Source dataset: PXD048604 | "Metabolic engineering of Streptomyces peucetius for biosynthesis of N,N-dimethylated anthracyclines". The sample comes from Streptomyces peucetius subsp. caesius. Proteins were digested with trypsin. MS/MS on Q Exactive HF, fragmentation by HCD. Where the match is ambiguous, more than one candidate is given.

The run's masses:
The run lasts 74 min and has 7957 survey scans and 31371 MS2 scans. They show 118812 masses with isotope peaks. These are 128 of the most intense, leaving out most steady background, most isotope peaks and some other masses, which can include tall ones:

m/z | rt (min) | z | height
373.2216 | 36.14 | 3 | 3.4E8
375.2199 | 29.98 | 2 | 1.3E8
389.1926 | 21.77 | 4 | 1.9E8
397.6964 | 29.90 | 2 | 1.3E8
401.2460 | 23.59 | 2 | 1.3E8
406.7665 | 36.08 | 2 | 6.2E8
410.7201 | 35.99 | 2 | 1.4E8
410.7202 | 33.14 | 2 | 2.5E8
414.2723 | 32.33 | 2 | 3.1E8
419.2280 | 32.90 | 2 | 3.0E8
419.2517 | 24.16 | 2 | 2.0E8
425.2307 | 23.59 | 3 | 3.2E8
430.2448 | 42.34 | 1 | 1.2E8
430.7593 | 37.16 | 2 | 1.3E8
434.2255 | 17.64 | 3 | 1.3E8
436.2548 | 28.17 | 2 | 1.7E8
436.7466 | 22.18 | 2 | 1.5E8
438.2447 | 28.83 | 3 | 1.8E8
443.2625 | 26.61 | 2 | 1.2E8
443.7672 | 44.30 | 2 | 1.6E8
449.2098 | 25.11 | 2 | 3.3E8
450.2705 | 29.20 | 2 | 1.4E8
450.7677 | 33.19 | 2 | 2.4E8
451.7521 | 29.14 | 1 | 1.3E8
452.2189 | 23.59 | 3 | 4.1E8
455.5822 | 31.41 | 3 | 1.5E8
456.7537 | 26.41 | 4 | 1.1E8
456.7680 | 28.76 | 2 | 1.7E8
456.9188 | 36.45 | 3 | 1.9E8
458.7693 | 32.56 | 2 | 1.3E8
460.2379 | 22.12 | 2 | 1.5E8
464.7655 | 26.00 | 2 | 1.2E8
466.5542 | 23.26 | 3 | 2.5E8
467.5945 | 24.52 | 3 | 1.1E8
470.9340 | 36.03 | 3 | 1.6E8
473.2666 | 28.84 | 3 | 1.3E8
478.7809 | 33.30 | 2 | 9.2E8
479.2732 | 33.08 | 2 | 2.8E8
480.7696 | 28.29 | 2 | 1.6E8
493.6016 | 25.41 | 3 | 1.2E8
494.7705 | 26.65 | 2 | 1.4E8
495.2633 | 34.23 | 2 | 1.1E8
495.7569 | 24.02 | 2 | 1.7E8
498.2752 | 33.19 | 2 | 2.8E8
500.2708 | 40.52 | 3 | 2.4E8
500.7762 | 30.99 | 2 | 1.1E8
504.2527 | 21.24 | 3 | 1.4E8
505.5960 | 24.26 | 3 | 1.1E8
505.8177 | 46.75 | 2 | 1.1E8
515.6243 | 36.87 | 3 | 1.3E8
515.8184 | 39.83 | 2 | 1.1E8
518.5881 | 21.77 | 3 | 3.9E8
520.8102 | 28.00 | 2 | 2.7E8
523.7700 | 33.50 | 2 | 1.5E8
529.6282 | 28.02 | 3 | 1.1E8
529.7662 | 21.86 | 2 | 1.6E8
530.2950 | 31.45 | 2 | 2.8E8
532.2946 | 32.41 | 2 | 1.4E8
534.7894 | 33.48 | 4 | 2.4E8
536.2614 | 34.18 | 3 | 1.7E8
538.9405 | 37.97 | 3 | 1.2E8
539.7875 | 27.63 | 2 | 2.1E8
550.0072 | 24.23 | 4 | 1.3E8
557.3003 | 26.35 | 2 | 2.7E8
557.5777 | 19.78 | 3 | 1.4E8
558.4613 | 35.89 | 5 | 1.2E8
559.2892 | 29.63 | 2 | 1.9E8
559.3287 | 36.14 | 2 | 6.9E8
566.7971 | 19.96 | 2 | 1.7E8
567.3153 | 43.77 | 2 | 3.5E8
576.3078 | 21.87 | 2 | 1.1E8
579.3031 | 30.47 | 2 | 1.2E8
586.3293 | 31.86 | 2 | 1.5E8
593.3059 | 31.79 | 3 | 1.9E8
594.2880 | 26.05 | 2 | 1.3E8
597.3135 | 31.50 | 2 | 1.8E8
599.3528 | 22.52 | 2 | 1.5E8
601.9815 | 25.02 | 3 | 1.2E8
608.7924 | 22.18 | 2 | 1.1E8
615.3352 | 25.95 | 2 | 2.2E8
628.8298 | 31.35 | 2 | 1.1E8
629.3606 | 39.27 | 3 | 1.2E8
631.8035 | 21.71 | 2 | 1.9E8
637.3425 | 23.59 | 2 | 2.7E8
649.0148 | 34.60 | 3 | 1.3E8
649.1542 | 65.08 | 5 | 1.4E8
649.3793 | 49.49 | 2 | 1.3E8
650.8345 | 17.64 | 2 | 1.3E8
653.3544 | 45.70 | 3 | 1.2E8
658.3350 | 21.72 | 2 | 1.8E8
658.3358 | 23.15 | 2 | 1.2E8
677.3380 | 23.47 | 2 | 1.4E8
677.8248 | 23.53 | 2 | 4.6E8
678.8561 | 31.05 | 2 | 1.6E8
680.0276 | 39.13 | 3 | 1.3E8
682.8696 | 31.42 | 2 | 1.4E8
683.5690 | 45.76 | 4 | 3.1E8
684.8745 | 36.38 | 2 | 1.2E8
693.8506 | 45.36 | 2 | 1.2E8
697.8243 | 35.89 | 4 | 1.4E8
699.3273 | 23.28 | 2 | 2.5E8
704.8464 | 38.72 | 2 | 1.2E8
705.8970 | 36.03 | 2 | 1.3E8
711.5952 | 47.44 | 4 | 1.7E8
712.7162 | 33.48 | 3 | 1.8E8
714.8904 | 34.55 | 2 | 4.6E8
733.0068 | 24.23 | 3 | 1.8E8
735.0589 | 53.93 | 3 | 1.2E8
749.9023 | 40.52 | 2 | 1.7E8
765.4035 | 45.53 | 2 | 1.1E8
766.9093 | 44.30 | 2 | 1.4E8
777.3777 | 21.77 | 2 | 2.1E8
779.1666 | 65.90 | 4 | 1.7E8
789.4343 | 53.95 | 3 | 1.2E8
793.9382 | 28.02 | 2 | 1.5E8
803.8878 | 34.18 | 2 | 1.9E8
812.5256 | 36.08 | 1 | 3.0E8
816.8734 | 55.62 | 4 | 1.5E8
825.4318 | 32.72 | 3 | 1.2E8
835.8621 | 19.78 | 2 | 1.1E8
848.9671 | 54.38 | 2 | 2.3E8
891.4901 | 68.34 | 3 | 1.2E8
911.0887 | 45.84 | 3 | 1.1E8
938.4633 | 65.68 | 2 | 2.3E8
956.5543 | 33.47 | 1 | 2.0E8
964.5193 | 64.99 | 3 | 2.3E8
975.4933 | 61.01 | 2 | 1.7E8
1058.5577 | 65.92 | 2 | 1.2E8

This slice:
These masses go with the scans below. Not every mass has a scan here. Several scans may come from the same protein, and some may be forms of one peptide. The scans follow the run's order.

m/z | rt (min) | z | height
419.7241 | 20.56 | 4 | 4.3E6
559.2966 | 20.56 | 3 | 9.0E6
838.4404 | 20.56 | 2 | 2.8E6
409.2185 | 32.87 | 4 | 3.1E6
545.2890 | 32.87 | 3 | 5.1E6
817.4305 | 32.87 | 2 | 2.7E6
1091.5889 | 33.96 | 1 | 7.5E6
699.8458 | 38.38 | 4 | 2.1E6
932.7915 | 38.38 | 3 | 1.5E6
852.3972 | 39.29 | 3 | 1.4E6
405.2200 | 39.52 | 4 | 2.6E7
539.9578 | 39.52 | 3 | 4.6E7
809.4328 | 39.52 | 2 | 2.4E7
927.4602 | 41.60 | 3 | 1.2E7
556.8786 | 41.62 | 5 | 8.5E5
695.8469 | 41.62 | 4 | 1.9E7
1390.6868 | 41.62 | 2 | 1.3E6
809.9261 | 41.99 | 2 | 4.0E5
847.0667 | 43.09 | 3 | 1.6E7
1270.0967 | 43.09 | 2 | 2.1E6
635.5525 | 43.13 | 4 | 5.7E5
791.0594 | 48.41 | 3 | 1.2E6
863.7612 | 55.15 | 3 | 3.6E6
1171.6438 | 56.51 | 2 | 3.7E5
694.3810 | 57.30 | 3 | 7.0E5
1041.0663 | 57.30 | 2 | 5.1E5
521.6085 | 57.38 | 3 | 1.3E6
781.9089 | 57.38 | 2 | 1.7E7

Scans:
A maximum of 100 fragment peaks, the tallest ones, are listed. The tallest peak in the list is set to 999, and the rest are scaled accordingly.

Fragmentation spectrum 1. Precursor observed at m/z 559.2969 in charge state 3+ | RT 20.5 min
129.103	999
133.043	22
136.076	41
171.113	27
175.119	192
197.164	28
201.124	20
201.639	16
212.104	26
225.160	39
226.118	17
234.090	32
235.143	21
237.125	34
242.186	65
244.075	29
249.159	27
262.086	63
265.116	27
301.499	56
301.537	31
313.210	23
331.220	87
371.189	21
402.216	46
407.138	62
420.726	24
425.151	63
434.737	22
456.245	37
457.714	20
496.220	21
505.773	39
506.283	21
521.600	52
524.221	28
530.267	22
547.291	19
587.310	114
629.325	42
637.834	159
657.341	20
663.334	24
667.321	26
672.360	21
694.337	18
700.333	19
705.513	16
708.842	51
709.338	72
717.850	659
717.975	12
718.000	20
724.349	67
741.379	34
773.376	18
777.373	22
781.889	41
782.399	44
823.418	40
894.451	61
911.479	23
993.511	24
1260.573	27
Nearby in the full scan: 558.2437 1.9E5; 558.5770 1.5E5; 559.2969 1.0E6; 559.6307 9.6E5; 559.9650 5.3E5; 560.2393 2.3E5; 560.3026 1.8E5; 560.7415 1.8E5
Assignment: LKC(+57.02)TYVAVGHSERR
Assignment confidence: 0.99
Other possibilities: none found
Explained peaks: 133.043: imm. C(cam); 136.076: imm. Y; 171.113: int(VA); 175.119: y1; 225.160: b2-17; 234.090: int(C(+57.02)T-28); 237.125: int(TY-28); 242.186: b2; 244.075: int(C(+57.02)T-18); 262.086: int(C(+57.02)T); 265.116: int(TY); 313.210: y2-18; 331.220: y2; 371.189: y6^2+; 402.216: b3; 407.138: int(C(+57.02)TY-18); 420.726: y7^2+; 425.151: int(C(+57.02)TY); 456.245: y8^2+; 505.773: y9^2+; 521.600: y13^3+; 524.221: int(C(+57.02)TYV); 530.267: y4-17; 547.291: y4; 587.310: y10^2+; 629.325: y11-17^2+; 637.834: y11^2+; 667.321: y5-17; 708.842: y12-18^2+; 709.338: y12-17^2+; 717.850: y12^2+; 724.349: y6-17; 741.379: y6; 773.376: y13-17^2+; 781.889: y13^2+; 823.418: y7-17; 894.451: y8-17; 911.479: y8; 993.511: y9-17

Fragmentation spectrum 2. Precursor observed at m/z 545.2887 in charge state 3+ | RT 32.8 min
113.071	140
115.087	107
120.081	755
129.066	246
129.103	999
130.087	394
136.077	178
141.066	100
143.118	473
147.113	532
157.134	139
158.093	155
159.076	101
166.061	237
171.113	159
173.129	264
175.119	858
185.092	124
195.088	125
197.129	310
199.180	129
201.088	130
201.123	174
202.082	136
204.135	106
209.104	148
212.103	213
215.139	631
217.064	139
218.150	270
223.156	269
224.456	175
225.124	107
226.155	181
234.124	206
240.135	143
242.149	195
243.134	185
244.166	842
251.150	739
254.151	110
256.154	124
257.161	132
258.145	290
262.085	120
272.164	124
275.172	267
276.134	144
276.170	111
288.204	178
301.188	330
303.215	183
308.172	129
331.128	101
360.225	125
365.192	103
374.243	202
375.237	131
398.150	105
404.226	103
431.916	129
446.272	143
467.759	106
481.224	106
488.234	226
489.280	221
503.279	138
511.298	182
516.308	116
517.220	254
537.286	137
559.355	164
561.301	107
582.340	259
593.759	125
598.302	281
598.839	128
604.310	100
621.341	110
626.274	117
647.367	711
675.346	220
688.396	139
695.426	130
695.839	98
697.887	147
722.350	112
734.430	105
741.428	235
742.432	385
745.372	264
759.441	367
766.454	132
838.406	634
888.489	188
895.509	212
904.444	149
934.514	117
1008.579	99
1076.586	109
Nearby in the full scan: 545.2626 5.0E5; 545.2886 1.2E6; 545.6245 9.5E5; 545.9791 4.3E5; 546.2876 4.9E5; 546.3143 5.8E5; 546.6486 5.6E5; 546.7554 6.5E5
Assignment: M(+15.99)NLNHLEAIAHVQK
Assignment confidence: 0.90
Other possibilities: none found
Explained peaks: 129.103: y1-18; 130.087: y1-17; 147.113: y1; 256.154: y4^2+; 257.161: y2-18; 258.145: y2-17; 262.085: b2; 275.172: y2; 374.243: y3; 511.298: y4; 582.340: y5; 621.341: y11-18^2+; 626.274: b5; 695.426: y6; 766.454: y7; 895.509: y8; 1008.579: y9

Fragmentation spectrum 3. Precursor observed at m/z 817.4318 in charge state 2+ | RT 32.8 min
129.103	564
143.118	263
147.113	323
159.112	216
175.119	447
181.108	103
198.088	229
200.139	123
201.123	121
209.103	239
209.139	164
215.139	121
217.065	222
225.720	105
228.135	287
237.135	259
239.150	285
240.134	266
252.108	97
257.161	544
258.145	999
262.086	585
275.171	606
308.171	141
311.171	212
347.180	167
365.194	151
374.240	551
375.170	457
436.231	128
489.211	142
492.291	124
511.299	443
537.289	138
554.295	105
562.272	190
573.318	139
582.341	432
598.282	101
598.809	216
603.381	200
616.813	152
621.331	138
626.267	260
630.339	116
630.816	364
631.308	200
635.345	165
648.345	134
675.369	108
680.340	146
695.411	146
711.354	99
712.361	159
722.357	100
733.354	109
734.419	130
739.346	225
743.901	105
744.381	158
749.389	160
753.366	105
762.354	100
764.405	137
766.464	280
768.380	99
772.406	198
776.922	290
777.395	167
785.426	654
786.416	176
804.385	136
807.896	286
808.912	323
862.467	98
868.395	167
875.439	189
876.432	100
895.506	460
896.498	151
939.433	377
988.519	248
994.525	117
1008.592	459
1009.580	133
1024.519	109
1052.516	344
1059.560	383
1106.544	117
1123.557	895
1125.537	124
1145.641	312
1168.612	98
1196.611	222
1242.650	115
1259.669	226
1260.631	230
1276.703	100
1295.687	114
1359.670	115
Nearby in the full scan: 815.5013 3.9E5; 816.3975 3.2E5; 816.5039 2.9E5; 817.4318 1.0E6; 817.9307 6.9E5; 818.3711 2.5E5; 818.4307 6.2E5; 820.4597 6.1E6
The same neutral mass as scan 2, at another charge and at about the same time. The peaks in common include scan 2's y2, y3, y4, y5, y6, y7, y8 and y9.
Assignment: M(+15.99)NLNHLEAIAHVQK
Assignment confidence: 0.99
Other possibilities: none found
Explained peaks: 129.103: y1-18; 147.113: y1; 181.108: int(AH-28); 198.088: b2-64; 200.139: int(NL-28); 209.103: int(AH); 209.139: int(HV-28); 228.135: int(NL); 237.135: int(HV); 252.108: int(NH); 257.161: y2-18; 258.145: y2-17; 262.086: b2; 275.171: y2; 308.171: int(AHV); 311.171: b3-64; 347.180: a3; 365.194: int(LNH); 374.240: y3; 375.170: b3; 436.231: int(AHVQ); 489.211: b4; 511.299: y4; 562.272: b10^2+; 573.318: y10^2+; 582.341: y5; 621.331: y11-18^2+; 626.267: b5; 630.339: y11^2+; 630.816: b11^2+; 680.340: b12^2+; 695.411: y6; 711.354: a6; 739.346: b6; 743.901: y13^2+; 744.381: b13^2+; 766.464: y7; 785.426: parent-64^2+; 808.912: parent-17^2+; 868.395: b7; 875.439: b8-64; 895.506: y8; 939.433: b8; 988.519: b9-64; 1008.592: y9; 1024.519: a9; 1052.516: b9; 1059.560: b10-64; 1106.544: b10-17; 1123.557: b10; 1145.641: y10; 1196.611: b11-64; 1242.650: y11-17; 1259.669: y11; 1260.631: b11; 1295.687: b12-64; 1359.670: b12

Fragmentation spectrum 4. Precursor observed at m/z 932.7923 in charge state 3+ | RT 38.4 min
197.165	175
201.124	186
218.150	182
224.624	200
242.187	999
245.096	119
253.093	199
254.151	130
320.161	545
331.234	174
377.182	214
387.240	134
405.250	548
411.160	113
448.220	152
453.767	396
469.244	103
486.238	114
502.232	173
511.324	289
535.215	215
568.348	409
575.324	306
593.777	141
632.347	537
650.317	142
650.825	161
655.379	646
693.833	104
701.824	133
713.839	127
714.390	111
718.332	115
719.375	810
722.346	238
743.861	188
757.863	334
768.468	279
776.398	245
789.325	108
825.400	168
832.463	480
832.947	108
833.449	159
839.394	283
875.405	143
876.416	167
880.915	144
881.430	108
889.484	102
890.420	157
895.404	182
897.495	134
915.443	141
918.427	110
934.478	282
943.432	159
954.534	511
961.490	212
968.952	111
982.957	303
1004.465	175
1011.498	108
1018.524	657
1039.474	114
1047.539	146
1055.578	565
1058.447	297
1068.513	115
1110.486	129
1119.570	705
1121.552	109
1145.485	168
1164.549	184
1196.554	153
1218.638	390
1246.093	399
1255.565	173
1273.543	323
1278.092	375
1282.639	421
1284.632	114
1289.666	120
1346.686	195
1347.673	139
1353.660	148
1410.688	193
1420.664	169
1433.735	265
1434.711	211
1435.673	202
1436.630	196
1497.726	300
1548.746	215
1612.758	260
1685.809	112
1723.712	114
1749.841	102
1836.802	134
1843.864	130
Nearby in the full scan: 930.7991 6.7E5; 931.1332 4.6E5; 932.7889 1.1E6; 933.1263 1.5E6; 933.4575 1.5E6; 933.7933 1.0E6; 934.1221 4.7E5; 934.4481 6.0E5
Assignment: IKYGAQDISAHDSGAYTGEISGPM(+15.99)LAK
Assignment confidence: 0.99
Other possibilities: none found
Explained peaks: 201.124: y2-17; 218.150: y2; 242.187: b2; 245.096: int(PM(+15.99)); 253.093: int(HD); 331.234: y3; 387.240: b3-18; 405.250: b3; 411.160: int(SAHD); 511.324: y5-64; 568.348: y6-64; 575.324: y5; 632.347: y6; 650.317: b12^2+; 655.379: y7-64; 693.833: b13^2+; 713.839: b14-17^2+; 719.375: y7; 722.346: b14^2+; 757.863: b15^2+; 776.398: b7; 832.463: y8; 839.394: b16^2+; 875.405: y17^2+; 880.915: b17-18^2+; 889.484: b8; 918.427: b18^2+; 961.490: y9; 982.957: b19^2+; 1018.524: y10; 1047.539: b10; 1055.578: y11-64; 1068.513: y21^2+; 1119.570: y11; 1196.554: y24^2+; 1218.638: y12-64; 1246.093: y25-64^2+; 1278.092: y25^2+; 1282.639: y12; 1289.666: y13-64; 1353.660: y13; 1410.688: y14; 1433.735: y15-64; 1497.726: y15; 1548.746: y16-64; 1612.758: y16; 1685.809: y17-64; 1749.841: y17

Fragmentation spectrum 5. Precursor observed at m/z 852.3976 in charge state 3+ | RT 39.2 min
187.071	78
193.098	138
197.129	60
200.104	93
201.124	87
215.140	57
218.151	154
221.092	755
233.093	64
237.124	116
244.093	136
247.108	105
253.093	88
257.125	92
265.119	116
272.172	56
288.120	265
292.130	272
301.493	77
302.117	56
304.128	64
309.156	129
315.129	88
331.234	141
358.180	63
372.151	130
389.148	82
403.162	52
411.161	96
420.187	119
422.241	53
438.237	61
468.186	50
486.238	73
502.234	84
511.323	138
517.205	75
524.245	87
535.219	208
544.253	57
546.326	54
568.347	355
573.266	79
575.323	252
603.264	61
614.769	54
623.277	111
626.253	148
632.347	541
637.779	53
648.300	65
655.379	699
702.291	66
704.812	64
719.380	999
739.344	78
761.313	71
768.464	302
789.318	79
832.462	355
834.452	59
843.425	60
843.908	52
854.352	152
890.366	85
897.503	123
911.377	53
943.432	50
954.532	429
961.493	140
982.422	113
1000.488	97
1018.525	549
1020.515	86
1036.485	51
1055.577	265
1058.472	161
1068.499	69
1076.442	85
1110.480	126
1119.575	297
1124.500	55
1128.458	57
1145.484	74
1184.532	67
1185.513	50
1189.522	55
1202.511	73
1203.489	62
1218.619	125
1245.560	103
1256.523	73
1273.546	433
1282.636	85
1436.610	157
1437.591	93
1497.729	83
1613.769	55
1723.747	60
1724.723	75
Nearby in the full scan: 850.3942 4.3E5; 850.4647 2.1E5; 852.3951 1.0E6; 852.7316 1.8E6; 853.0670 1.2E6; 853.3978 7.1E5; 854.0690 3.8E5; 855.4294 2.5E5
Relative to scan 4, this peptide measures about 241.18 Da lighter. Shared peaks include that scan's y6, y7, y8, y10, y11, y12, y15 and y21^2+. Moved by the same mass: scan 4's b7 to 535.219 (b5 here), b8 to 648.300 (b6 here).
Assignment: YGAQDISAHDSGAYTGEISGPM(+15.99)LAK
Assignment confidence: 0.99
Other possibilities: none found
Explained peaks: 187.071: int(GE); 193.098: a2; 200.104: int(AQ); 201.124: y2-17; 218.151: y2; 221.092: b2; 237.124: int(YT-28); 244.093: int(QD); 247.108: int(YT-18); 253.093: int(HD); 257.125: int(GAQ); 265.119: int(YT); 288.120: int(TGE); 292.130: b3; 302.117: int(GPM(+15.99)); 315.129: int(AQD); 331.234: y3; 358.180: int(PM(+15.99)L); 372.151: int(GAQD); 389.148: int(SGPM(+15.99)); 403.162: b4-17; 411.161: int(SAHD); 420.187: b4; 511.323: y5-64; 517.205: b5-18; 535.219: b5; 568.347: y6-64; 575.323: y5; 632.347: y6; 648.300: b6; 655.379: y7-64; 719.380: y7; 768.464: y8-64; 832.462: y8; 897.503: y9-64; 943.432: b9; 954.532: y10-64; 982.422: b20-17^2+; 1018.525: y10; 1055.577: y11-64; 1068.499: y21^2+; 1119.575: y11; 1128.458: b11-17; 1145.484: b11; 1202.511: b12; 1245.560: a13; 1256.523: b13-17; 1273.546: b13; 1282.636: y12; 1436.610: b14; 1497.729: y15

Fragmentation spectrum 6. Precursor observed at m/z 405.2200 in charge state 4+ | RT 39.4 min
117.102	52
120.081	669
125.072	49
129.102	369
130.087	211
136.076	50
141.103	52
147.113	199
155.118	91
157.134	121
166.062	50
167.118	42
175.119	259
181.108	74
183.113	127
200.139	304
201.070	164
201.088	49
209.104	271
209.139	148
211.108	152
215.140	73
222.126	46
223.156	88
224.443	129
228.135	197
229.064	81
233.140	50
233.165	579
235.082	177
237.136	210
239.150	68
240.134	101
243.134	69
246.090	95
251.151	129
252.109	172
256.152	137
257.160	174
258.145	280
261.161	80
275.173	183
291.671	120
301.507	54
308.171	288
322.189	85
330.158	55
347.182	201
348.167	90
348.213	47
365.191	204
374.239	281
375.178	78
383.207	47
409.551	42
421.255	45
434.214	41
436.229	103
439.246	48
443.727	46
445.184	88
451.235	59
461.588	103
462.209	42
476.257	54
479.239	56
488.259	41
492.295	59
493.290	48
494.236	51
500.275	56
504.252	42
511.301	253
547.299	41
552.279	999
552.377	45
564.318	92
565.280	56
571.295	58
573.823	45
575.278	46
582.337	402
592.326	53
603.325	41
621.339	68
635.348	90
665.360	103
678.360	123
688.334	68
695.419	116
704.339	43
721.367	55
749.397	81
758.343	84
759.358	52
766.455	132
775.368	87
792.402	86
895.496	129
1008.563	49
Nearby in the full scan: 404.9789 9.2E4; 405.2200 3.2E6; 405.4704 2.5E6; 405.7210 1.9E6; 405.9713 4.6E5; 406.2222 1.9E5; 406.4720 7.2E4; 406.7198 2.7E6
Relative to scan 2, the neutral mass is about 15.99 Da lighter. Shared peaks include scan 2's y2, y3, y4, y4^2+, y5, y6, y7 and y8. Shifted by that mass: that scan's b2 to 246.090.
Assignment: MNLNHLEAIAHVQK
Assignment confidence: 0.99
Other possibilities: none found
Explained peaks: 129.102: y1-18; 130.087: y1-17; 147.113: y1; 229.064: b2-17; 246.090: b2; 256.152: y4^2+; 257.160: y2-18; 258.145: y2-17; 275.173: y2; 291.671: y5^2+; 308.171: int(AHV); 322.189: int(IAH); 348.213: y6^2+; 365.191: int(LNH); 374.239: y3; 421.255: int(IAHV); 436.229: int(AHVQ); 439.246: y8-18^2+; 479.239: int(NLNH); 493.290: y4-18; 494.236: int(NHLE); 511.301: y4; 564.318: y10-18^2+; 582.337: y5; 621.339: y11-18^2+; 695.419: y6; 766.455: y7; 895.496: y8

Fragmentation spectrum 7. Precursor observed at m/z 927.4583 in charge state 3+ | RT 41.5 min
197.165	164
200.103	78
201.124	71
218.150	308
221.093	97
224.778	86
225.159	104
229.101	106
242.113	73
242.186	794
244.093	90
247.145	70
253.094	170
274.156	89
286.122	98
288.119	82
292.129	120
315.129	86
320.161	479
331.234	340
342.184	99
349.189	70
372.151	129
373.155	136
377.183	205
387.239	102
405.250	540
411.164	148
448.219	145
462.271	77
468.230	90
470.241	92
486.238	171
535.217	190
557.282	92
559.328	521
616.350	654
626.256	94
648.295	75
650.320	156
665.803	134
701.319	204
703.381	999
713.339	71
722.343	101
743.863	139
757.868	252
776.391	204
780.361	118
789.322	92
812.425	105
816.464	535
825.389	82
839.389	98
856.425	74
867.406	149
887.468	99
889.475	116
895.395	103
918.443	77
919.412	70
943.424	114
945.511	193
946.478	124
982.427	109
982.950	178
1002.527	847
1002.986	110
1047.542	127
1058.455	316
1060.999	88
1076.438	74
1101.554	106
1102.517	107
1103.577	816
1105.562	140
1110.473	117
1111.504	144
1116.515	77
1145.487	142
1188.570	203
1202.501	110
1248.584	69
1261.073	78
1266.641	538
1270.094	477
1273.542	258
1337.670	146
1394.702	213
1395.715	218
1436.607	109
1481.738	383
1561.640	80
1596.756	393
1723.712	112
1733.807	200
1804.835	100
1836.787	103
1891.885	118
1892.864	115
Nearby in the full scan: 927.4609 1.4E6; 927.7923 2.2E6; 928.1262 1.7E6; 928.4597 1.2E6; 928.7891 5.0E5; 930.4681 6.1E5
Relative to scan 4, the neutral mass is about 16.00 Da lighter. The peaks in common include that scan's b12^2+, b14^2+, b15^2+, b16^2+, b18^2+, b19^2+, y2 and y3. Shifted by that mass: that scan's y5 to 559.328, y6 to 616.350, y7 to 703.381, y8 to 816.464, y10 to 1002.527.
Assignment: IKYGAQDISAHDSGAYTGEISGPMLAK
Assignment confidence: 0.99
Other possibilities: none found
Explained peaks: 200.103: int(AQ); 201.124: y2-17; 218.150: y2; 221.093: int(YG); 225.159: b2-17; 229.101: int(PM); 242.113: int(SGP); 242.186: b2; 244.093: int(QD); 253.094: int(HD); 286.122: int(GPM); 288.119: int(TGE); 292.129: int(YGA); 315.129: int(AQD); 331.234: y3; 342.184: int(PML); 349.189: int(KYG); 372.151: int(GAQD); 373.155: int(SGPM); 387.239: b3-18; 405.250: b3; 411.164: int(SAHD); 462.271: b4; 559.328: y5; 616.350: y6; 650.320: b12^2+; 703.381: y7; 713.339: b14-18^2+; 722.343: b14^2+; 757.868: b15^2+; 776.391: b7; 816.464: y8; 839.389: b16^2+; 867.406: y17^2+; 889.475: b8; 918.443: b18^2+; 945.511: y9; 982.950: b19^2+; 1002.527: y10; 1002.986: y20^2+; 1047.542: b10; 1102.517: b22-18^2+; 1103.577: y11; 1111.504: b22^2+; 1188.570: y24^2+; 1261.073: y25-18^2+; 1266.641: y12; 1270.094: y25^2+; 1337.670: y13; 1394.702: y14; 1395.715: y14 iso1; 1481.738: y15; 1596.756: y16; 1733.807: y17; 1804.835: y18; 1891.885: y19

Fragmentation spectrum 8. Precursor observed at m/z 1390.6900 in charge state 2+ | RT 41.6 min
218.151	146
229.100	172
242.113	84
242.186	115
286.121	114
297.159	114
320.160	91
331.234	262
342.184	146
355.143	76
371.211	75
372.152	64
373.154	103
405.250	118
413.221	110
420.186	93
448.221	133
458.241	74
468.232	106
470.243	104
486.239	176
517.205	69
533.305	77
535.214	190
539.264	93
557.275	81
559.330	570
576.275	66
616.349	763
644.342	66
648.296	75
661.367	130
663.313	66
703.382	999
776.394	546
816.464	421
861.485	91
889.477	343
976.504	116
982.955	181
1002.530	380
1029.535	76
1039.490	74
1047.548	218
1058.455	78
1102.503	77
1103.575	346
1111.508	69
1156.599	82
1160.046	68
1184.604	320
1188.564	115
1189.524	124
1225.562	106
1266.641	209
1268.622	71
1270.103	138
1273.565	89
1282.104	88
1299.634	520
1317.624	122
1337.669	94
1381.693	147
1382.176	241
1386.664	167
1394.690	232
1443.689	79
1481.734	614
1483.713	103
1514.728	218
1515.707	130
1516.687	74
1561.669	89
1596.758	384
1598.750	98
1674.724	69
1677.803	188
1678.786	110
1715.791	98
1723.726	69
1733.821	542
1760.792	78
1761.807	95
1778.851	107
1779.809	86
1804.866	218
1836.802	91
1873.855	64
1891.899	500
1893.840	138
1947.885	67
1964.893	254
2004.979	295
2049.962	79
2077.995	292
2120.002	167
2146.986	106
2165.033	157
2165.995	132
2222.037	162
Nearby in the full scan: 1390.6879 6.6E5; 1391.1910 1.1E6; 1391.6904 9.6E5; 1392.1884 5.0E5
Same neutral mass as scan 7, in a different charge state and at about the same time. Shared peaks include that scan's y14, y15, y16, y17, y18, y19, y24^2+ and y25^2+.
Assignment: IKYGAQDISAHDSGAYTGEISGPMLAK
Assignment confidence: 0.99
Other possibilities: none found
Explained peaks: 218.151: y2; 229.100: int(PM); 242.113: int(SGP); 242.186: b2; 286.121: int(GPM); 331.234: y3; 342.184: int(PML); 372.152: int(GAQD); 373.154: int(SGPM); 405.250: b3; 413.221: int(PMLA); 420.186: int(YGAQ); 533.305: b5; 559.330: y5; 616.349: y6; 644.342: b6-17; 661.367: b6; 703.382: y7; 776.394: b7; 816.464: y8; 861.485: a8; 889.477: b8; 976.504: b9; 982.955: b19^2+; 1002.530: y10; 1029.535: b10-18; 1039.490: b20^2+; 1047.548: b10; 1102.503: b22-18^2+; 1103.575: y11; 1111.508: b22^2+; 1160.046: b23^2+; 1184.604: b11; 1188.564: y24^2+; 1225.562: b24^2+; 1266.641: y12; 1270.103: y25^2+; 1282.104: b25^2+; 1299.634: b12; 1317.624: b26^2+; 1337.669: y13; 1381.693: parent-18^2+; 1382.176: parent-17^2+; 1386.664: b13; 1394.690: y14; 1443.689: b14; 1481.734: y15; 1514.728: b15; 1596.758: y16; 1677.803: b16; 1715.791: y17-18; 1733.821: y17; 1761.807: b17-17; 1778.851: b17; 1804.866: y18; 1873.855: y19-18; 1891.899: y19; 1947.885: b19-17; 1964.893: b19; 2004.979: y20; 2077.995: b20; 2120.002: y21; 2146.986: b21-18; 2165.033: b21; 2222.037: b22

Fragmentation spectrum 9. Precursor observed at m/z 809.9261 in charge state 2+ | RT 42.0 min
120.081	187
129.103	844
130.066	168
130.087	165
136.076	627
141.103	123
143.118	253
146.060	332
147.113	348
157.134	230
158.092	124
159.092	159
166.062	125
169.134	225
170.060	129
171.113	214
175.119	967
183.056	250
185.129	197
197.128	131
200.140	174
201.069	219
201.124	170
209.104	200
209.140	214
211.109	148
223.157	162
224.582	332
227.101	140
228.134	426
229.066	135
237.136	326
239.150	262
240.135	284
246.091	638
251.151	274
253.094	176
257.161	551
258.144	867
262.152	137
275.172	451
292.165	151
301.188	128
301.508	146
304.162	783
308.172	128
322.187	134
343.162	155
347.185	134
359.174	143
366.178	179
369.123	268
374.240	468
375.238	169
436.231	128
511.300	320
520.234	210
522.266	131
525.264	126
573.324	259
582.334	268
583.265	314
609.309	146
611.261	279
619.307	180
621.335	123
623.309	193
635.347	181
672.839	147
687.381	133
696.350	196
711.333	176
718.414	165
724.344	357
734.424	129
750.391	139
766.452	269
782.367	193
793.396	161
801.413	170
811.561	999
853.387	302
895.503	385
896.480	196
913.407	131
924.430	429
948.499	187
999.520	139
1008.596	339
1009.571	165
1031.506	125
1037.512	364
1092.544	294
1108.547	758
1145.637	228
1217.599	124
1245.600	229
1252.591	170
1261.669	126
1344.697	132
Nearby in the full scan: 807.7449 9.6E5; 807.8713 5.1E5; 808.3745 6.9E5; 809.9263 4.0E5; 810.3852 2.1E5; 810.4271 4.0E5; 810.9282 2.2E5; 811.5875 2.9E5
Against scan 6, the neutral mass is about 0.99 Da heavier. The peaks in common include scan 6's b2, y1, y2, y3, y4, y5, y7 and y8.
Assignment: MNLN(+0.98)HLEAIAHVQK
Assignment confidence: 0.99
Other possibilities: none found
Explained peaks: 129.103: y1-18; 130.087: y1-17; 147.113: y1; 229.066: b2-17; 246.091: b2; 257.161: y2-18; 258.144: y2-17; 275.172: y2; 308.172: int(AHV); 322.187: int(IAH); 343.162: int(NLN(+0.98)); 359.174: b3; 366.178: int(LN(+0.98)H); 374.240: y3; 436.231: int(AHVQ); 511.300: y4; 573.324: y10^2+; 582.334: y5; 583.265: a5; 611.261: b5; 623.309: b11^2+; 672.839: b12^2+; 687.381: y12^2+; 696.350: a6; 724.344: b6; 766.452: y7; 801.413: parent-17^2+; 853.387: b7; 895.503: y8; 924.430: b8; 1008.596: y9; 1037.512: b9; 1108.547: b10; 1145.637: y10; 1245.600: b11; 1344.697: b12

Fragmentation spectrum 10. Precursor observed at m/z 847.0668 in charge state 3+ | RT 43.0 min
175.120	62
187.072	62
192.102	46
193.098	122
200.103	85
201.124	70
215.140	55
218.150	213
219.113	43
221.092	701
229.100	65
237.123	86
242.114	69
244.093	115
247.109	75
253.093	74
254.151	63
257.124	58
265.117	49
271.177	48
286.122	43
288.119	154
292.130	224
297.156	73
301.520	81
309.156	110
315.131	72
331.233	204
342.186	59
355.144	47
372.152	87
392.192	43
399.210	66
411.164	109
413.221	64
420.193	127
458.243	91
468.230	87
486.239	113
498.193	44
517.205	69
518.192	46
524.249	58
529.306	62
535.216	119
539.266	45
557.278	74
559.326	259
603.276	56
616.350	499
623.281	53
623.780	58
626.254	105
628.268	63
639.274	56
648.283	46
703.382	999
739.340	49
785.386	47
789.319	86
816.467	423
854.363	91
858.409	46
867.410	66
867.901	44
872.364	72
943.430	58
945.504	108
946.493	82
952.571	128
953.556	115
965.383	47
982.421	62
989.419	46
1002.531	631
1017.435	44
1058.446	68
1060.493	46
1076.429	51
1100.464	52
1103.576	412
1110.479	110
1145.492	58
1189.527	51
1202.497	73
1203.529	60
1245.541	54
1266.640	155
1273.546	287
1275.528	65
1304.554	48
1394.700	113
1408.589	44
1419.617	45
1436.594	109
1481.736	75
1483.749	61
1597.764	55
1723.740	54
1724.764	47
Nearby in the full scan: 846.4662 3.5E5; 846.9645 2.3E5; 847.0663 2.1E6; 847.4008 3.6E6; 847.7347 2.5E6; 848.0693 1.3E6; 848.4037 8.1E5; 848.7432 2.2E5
Against scan 5, this peptide measures about 15.99 Da lighter. Shared peaks include scan 5's b5, b9, b11, b12, b13, b14, y2 and y3. Shifted by that mass: scan 5's y5 to 559.326, y6 to 616.350, y7 to 703.382, y8 to 816.467, y10 to 1002.531.
Assignment: YGAQDISAHDSGAYTGEISGPMLAK
Assignment confidence: 0.99
Other possibilities: none found
Explained peaks: 187.072: int(GE); 193.098: a2; 200.103: int(AQ); 201.124: y2-17; 218.150: y2; 221.092: b2; 229.100: int(PM); 237.123: int(YT-28); 242.114: int(SGP); 244.093: int(QD); 247.109: int(YT-18); 253.093: int(HD); 257.124: int(GAQ); 265.117: int(YT); 286.122: int(GPM); 288.119: int(TGE); 292.130: b3; 315.131: int(AQD); 331.233: y3; 342.186: int(PML); 372.152: int(GAQD); 392.192: a4; 399.210: int(GPML); 411.164: int(SAHD); 413.221: int(PMLA); 420.193: b4; 517.205: b5-18; 518.192: b5-17; 535.216: b5; 559.326: y5; 616.350: y6; 628.268: b13-18^2+; 703.382: y7; 789.319: b16-17^2+; 816.467: y8; 858.409: y17-18^2+; 867.410: y17^2+; 943.430: b9; 945.504: y9; 982.421: b20-17^2+; 1002.531: y10; 1058.446: b10; 1060.493: y21^2+; 1103.576: y11; 1145.492: b11; 1202.497: b12; 1266.640: y12; 1273.546: b13; 1394.700: y14; 1436.594: b14; 1481.736: y15; 1723.740: b17

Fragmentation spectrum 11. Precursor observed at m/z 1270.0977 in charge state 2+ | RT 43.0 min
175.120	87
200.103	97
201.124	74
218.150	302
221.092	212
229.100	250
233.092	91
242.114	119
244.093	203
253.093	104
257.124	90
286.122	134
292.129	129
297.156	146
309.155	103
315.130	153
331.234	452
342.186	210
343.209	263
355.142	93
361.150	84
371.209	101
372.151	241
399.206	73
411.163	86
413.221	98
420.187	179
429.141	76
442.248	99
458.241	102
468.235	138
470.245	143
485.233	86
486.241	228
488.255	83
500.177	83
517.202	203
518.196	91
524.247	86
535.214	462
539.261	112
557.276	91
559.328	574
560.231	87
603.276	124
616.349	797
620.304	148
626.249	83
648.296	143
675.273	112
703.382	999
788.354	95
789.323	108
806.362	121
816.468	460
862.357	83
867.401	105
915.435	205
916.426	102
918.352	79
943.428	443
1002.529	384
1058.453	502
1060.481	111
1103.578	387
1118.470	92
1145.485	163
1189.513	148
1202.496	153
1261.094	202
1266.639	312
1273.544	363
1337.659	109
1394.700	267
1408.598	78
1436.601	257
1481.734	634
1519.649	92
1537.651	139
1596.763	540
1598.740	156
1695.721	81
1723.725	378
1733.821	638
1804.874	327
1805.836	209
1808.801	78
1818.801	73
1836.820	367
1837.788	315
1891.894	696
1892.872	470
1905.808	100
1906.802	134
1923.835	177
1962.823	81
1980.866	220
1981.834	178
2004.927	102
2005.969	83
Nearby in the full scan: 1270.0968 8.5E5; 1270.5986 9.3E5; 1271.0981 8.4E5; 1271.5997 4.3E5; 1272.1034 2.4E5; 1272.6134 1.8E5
Same neutral mass as scan 10, at another charge and at about the same time. Shared peaks include that scan's y7, y8, y10, y11, y12, y14, y15 and y17^2+.
Assignment: YGAQDISAHDSGAYTGEISGPMLAK
Assignment confidence: 0.99
Other possibilities: none found
Explained peaks: 200.103: int(AQ); 201.124: y2-17; 218.150: y2; 221.092: b2; 229.100: int(PM); 242.114: int(SGP); 244.093: int(QD); 253.093: int(HD); 257.124: int(GAQ); 286.122: int(GPM); 292.129: b3; 315.130: int(AQD); 331.234: y3; 342.186: int(PML); 372.151: int(GAQD); 399.206: int(GPML); 411.163: int(SAHD); 413.221: int(PMLA); 420.187: b4; 517.202: b5-18; 535.214: b5; 559.328: y5; 616.349: y6; 620.304: a6; 648.296: b6; 703.382: y7; 788.354: b8-18; 789.323: b16-17^2+; 806.362: b8; 816.468: y8; 862.357: b17^2+; 867.401: y17^2+; 915.435: a9; 943.428: b9; 1002.529: y10; 1058.453: b10; 1103.578: y11; 1145.485: b11; 1202.496: b12; 1261.094: parent-18^2+; 1266.639: y12; 1273.544: b13; 1337.659: y13; 1394.700: y14; 1436.601: b14; 1481.734: y15; 1519.649: b15-18; 1537.651: b15; 1596.763: y16; 1695.721: a17; 1723.725: b17; 1733.821: y17; 1804.874: y18; 1808.801: a18; 1818.801: b18-18; 1836.820: b18; 1891.894: y19; 1905.808: b19-18; 1906.802: b19-17; 1923.835: b19; 1962.823: b20-18; 1980.866: b20

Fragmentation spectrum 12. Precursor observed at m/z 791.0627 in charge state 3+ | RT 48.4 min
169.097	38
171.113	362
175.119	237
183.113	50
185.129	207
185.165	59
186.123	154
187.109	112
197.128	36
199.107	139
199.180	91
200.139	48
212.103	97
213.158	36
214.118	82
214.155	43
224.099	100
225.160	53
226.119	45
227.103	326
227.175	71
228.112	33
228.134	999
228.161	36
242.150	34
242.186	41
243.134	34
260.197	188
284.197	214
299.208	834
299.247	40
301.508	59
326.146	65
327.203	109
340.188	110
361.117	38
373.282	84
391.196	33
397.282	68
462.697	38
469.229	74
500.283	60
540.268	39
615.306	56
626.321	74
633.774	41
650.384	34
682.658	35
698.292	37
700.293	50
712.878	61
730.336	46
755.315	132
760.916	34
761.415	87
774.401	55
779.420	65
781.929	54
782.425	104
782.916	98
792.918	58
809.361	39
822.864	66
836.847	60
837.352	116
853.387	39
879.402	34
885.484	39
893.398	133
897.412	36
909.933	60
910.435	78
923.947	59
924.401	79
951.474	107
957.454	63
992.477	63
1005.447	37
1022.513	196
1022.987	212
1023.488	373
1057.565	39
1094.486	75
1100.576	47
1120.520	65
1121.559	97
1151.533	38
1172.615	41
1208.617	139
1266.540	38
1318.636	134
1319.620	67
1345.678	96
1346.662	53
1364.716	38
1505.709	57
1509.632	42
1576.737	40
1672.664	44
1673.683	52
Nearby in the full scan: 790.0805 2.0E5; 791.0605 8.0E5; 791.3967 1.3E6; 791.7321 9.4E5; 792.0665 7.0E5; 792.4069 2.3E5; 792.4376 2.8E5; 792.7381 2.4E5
Assignment: LGGVPEIEAC(+57.02)HSVAGDENYILK
Assignment confidence: 0.99
Other possibilities: none found
Explained peaks: 171.113: b2; 200.139: a3; 214.118: int(GGV); 228.134: b3; 242.186: y2-18; 260.197: y2; 299.208: a4; 327.203: b4; 340.188: int(PEI); 361.117: int(EAC(+57.02)); 373.282: y3; 391.196: int(NYI); 469.229: int(PEIE); 540.268: int(PEIEA); 650.384: y5; 700.293: int(PEIEAC(+57.02)); 761.415: y6-18; 779.420: y6; 853.387: y15^2+; 909.933: y16^2+; 910.435: y16^2+ iso1; 951.474: y8; 1022.513: y9; 1022.987: y18^2+; 1023.488: y18^2+ iso1; 1208.617: y11; 1345.678: y12; 1505.709: y13; 1576.737: y14

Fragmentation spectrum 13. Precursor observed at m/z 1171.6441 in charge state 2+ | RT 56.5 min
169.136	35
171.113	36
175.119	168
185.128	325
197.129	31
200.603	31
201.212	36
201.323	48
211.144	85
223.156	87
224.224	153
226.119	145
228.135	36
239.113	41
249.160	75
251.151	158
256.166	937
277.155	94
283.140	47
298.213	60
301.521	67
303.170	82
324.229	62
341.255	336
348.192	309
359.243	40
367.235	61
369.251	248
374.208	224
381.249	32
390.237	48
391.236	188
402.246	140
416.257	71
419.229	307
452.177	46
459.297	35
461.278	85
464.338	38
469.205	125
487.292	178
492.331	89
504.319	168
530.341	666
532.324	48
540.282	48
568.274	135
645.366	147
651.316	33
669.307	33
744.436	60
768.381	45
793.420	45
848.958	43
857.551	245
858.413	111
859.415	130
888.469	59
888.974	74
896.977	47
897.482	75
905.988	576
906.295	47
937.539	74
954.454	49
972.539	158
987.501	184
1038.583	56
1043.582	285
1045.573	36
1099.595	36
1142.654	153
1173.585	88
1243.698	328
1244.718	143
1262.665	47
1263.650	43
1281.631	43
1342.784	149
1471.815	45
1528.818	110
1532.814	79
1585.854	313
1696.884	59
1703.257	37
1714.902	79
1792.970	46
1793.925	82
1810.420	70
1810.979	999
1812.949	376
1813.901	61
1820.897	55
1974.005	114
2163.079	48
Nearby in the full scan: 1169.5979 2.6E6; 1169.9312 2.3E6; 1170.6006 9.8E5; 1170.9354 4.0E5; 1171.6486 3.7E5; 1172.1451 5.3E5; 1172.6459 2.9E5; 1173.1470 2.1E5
Assignment: unassigned

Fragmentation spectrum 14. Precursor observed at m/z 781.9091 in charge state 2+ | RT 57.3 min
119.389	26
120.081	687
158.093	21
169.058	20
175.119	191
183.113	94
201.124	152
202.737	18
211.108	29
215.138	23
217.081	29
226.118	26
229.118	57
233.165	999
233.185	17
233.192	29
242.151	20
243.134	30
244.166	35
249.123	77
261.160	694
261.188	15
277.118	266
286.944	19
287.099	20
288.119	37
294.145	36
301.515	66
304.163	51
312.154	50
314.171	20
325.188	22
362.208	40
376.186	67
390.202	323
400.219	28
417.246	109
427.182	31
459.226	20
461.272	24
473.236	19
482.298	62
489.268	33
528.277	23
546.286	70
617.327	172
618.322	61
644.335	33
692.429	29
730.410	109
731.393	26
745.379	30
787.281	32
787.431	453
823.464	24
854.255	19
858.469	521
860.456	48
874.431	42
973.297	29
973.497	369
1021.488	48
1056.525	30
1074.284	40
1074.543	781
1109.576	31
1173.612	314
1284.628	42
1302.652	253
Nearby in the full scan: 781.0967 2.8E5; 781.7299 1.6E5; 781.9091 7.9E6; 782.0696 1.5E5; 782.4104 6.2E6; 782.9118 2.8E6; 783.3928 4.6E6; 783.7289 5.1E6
Assignment: LFEVTDAGLAELER
Assignment confidence: 0.99
Other possibilities: none found
Explained peaks: 120.081: imm. F; 158.093: y1-17; 175.119: y1; 183.113: int(VT-18); 201.124: int(VT); 211.108: int(EV-18); 215.138: int(EL-28); 217.081: int(TD); 229.118: int(EV); 233.165: a2; 242.151: int(AGL); 243.134: int(EL); 249.123: int(FE-28); 261.160: b2; 277.118: int(FE); 288.119: int(TDA); 304.163: y2; 314.171: int(LAE); 362.208: a3; 376.186: int(FEV); 390.202: b3; 400.219: y3-17; 417.246: y3; 489.268: b4; 528.277: y4-18; 546.286: y4; 617.327: y5; 730.410: y6; 787.431: y7; 858.469: y8; 973.497: y9; 1056.525: y10-18; 1074.543: y10; 1173.612: y11; 1302.652: y12

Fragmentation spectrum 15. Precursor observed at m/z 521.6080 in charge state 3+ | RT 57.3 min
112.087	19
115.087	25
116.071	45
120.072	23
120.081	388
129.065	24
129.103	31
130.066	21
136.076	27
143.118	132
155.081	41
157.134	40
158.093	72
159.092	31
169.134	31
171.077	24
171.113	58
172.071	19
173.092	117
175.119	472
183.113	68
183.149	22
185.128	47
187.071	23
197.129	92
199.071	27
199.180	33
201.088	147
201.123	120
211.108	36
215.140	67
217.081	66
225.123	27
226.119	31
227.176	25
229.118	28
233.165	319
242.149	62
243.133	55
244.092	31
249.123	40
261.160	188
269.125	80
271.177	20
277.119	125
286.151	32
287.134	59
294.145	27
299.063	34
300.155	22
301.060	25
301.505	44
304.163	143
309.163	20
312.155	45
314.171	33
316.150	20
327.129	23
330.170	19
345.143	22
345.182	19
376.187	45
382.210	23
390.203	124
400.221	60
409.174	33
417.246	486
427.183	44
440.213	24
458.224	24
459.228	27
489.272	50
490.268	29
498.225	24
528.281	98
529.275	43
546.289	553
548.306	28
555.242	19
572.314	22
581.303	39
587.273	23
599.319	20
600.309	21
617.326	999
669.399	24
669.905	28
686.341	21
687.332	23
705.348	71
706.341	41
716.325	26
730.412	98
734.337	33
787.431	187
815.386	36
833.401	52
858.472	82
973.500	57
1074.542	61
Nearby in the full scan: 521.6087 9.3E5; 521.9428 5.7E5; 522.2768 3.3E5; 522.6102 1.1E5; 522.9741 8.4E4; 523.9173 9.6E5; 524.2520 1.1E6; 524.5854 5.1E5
The same neutral mass as scan 14, in a different charge state and at about the same time. Recurring here: that scan's y3, y4, y5, y6, y7, y8, y9 and y10.
Assignment: LFEVTDAGLAELER
Assignment confidence: 0.99
Other possibilities: none found
Explained peaks: 112.087: imm. R-17; 120.081: imm. F; 129.065: int(AG); 143.118: int(GL-28); 157.134: int(LA-28); 158.093: y1-17; 171.113: int(GL); 173.092: int(AE-28); 175.119: y1; 183.113: int(VT-18); 185.128: int(LA); 187.071: int(DA); 199.071: int(TD-18); 201.088: int(AE); 201.123: int(VT); 211.108: int(EV-18); 215.140: int(EL-28); 217.081: int(TD); 225.123: int(EL-18); 229.118: int(EV); 233.165: a2; 242.149: int(AGL); 243.133: int(EL); 244.092: int(DAG); 249.123: int(FE-28); 261.160: b2; 277.119: int(FE); 286.151: y2-18; 287.134: y2-17; 304.163: y2; 309.163: y5^2+; 314.171: int(LAE); 316.150: int(VTD); 345.143: int(TDAG); 376.187: int(FEV); 390.203: b3; 400.221: y3-17; 417.246: y3; 489.272: b4; 528.281: y4-18; 546.289: y4; 572.314: b5-18; 599.319: y5-18; 617.326: y5; 687.332: b6-18; 705.348: b6; 730.412: y6; 787.431: y7; 833.401: b8; 858.472: y8; 973.500: y9; 1074.542: y10

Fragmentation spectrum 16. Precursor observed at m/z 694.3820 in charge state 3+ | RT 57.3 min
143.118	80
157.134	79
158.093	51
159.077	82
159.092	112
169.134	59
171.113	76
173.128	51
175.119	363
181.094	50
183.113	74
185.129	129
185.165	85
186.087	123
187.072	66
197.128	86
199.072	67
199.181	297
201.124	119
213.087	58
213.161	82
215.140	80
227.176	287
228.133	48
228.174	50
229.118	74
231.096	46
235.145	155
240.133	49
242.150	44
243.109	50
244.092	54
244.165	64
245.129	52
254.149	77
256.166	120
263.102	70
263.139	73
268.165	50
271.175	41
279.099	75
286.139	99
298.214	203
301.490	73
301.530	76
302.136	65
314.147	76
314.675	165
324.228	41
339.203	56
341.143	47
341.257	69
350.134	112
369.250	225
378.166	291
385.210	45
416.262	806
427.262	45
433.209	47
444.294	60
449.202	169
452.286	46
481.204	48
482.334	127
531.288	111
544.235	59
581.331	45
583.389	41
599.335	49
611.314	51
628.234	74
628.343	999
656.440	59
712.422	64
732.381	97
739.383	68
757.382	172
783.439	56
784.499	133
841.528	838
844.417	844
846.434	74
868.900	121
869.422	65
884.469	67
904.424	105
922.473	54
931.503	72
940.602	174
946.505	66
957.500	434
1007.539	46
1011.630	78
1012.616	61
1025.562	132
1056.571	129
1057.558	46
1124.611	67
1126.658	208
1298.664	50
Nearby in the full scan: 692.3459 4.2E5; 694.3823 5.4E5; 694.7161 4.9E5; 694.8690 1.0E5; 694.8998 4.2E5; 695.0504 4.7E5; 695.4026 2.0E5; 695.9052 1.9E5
Assignment: LLAALTEAGGQVLSEPDGALR
Assignment confidence: 0.99
Other possibilities: none found
Explained peaks: 157.134: int(LA-28); 158.093: y1-17; 173.128: int(LS-28); 175.119: y1; 183.113: int(LS-18); 185.129: int(LA); 185.165: int(VL-28); 186.087: int(GQ); 197.128: int(LT-18); 199.181: a2; 201.124: int(LS); 213.087: int(PD); 213.161: int(VL); 215.140: int(LT); 227.176: b2; 228.133: int(QV); 231.096: int(TE); 242.150: int(GAL); 243.109: int(GGQ); 244.092: int(DGA); 256.166: int(LAA); 271.175: y2-17; 298.214: b3; 302.136: int(TEA); 314.147: int(AGGQ); 314.675: y6^2+; 341.143: int(PDGA); 341.257: a4; 369.250: b4; 416.262: y4; 482.334: b5; 531.288: y5; 611.314: y6-17; 628.343: y6; 712.422: b7; 757.382: y7; 844.417: y8; 957.500: y9; 1025.562: b11; 1056.571: y10; 1298.664: y13

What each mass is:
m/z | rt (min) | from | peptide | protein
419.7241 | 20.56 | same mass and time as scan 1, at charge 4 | LKC(+57.02)TYVAVGHSERR | tpiA
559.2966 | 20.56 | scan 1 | LKC(+57.02)TYVAVGHSERR | tpiA
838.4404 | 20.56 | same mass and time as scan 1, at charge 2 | LKC(+57.02)TYVAVGHSERR | tpiA
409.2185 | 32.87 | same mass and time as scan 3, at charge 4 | M(+15.99)NLNHLEAIAHVQK | tpiA
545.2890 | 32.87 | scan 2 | M(+15.99)NLNHLEAIAHVQK | tpiA
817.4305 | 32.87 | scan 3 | M(+15.99)NLNHLEAIAHVQK | tpiA
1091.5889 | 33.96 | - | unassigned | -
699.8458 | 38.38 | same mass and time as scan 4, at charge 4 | IKYGAQDISAHDSGAYTGEISGPM(+15.99)LAK | tpiA
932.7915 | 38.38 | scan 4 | IKYGAQDISAHDSGAYTGEISGPM(+15.99)LAK | tpiA
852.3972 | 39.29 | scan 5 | YGAQDISAHDSGAYTGEISGPM(+15.99)LAK | tpiA
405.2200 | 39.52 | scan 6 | MNLNHLEAIAHVQK | tpiA
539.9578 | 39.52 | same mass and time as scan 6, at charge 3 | MNLNHLEAIAHVQK | tpiA
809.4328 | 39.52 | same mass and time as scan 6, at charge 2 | MNLNHLEAIAHVQK | tpiA
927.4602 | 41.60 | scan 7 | IKYGAQDISAHDSGAYTGEISGPMLAK | tpiA
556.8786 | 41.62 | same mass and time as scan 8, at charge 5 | IKYGAQDISAHDSGAYTGEISGPMLAK | tpiA
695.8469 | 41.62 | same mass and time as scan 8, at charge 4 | IKYGAQDISAHDSGAYTGEISGPMLAK | tpiA
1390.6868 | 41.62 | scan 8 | IKYGAQDISAHDSGAYTGEISGPMLAK | tpiA
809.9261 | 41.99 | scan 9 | MNLN(+0.98)HLEAIAHVQK | tpiA
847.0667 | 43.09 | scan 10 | YGAQDISAHDSGAYTGEISGPMLAK | tpiA
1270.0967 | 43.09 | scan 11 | YGAQDISAHDSGAYTGEISGPMLAK | tpiA
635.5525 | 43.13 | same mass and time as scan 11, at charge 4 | YGAQDISAHDSGAYTGEISGPMLAK | tpiA
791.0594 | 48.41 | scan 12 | LGGVPEIEAC(+57.02)HSVAGDENYILK | -
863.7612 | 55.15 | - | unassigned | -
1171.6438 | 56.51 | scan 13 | unassigned | -
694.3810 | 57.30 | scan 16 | LLAALTEAGGQVLSEPDGALR | -
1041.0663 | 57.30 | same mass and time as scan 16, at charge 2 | LLAALTEAGGQVLSEPDGALR | -
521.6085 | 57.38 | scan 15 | LFEVTDAGLAELER | -
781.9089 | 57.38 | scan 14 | LFEVTDAGLAELER | -

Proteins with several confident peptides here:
- Scans 1, 2, 3, 4, 5, 6, 7, 8, 9, 10 and 11: 4 peptides of Triosephosphate isomerase (tpiA, A0ABY6I3E8). These scans cover residues 14-27 and 65-105 of its 258 residues.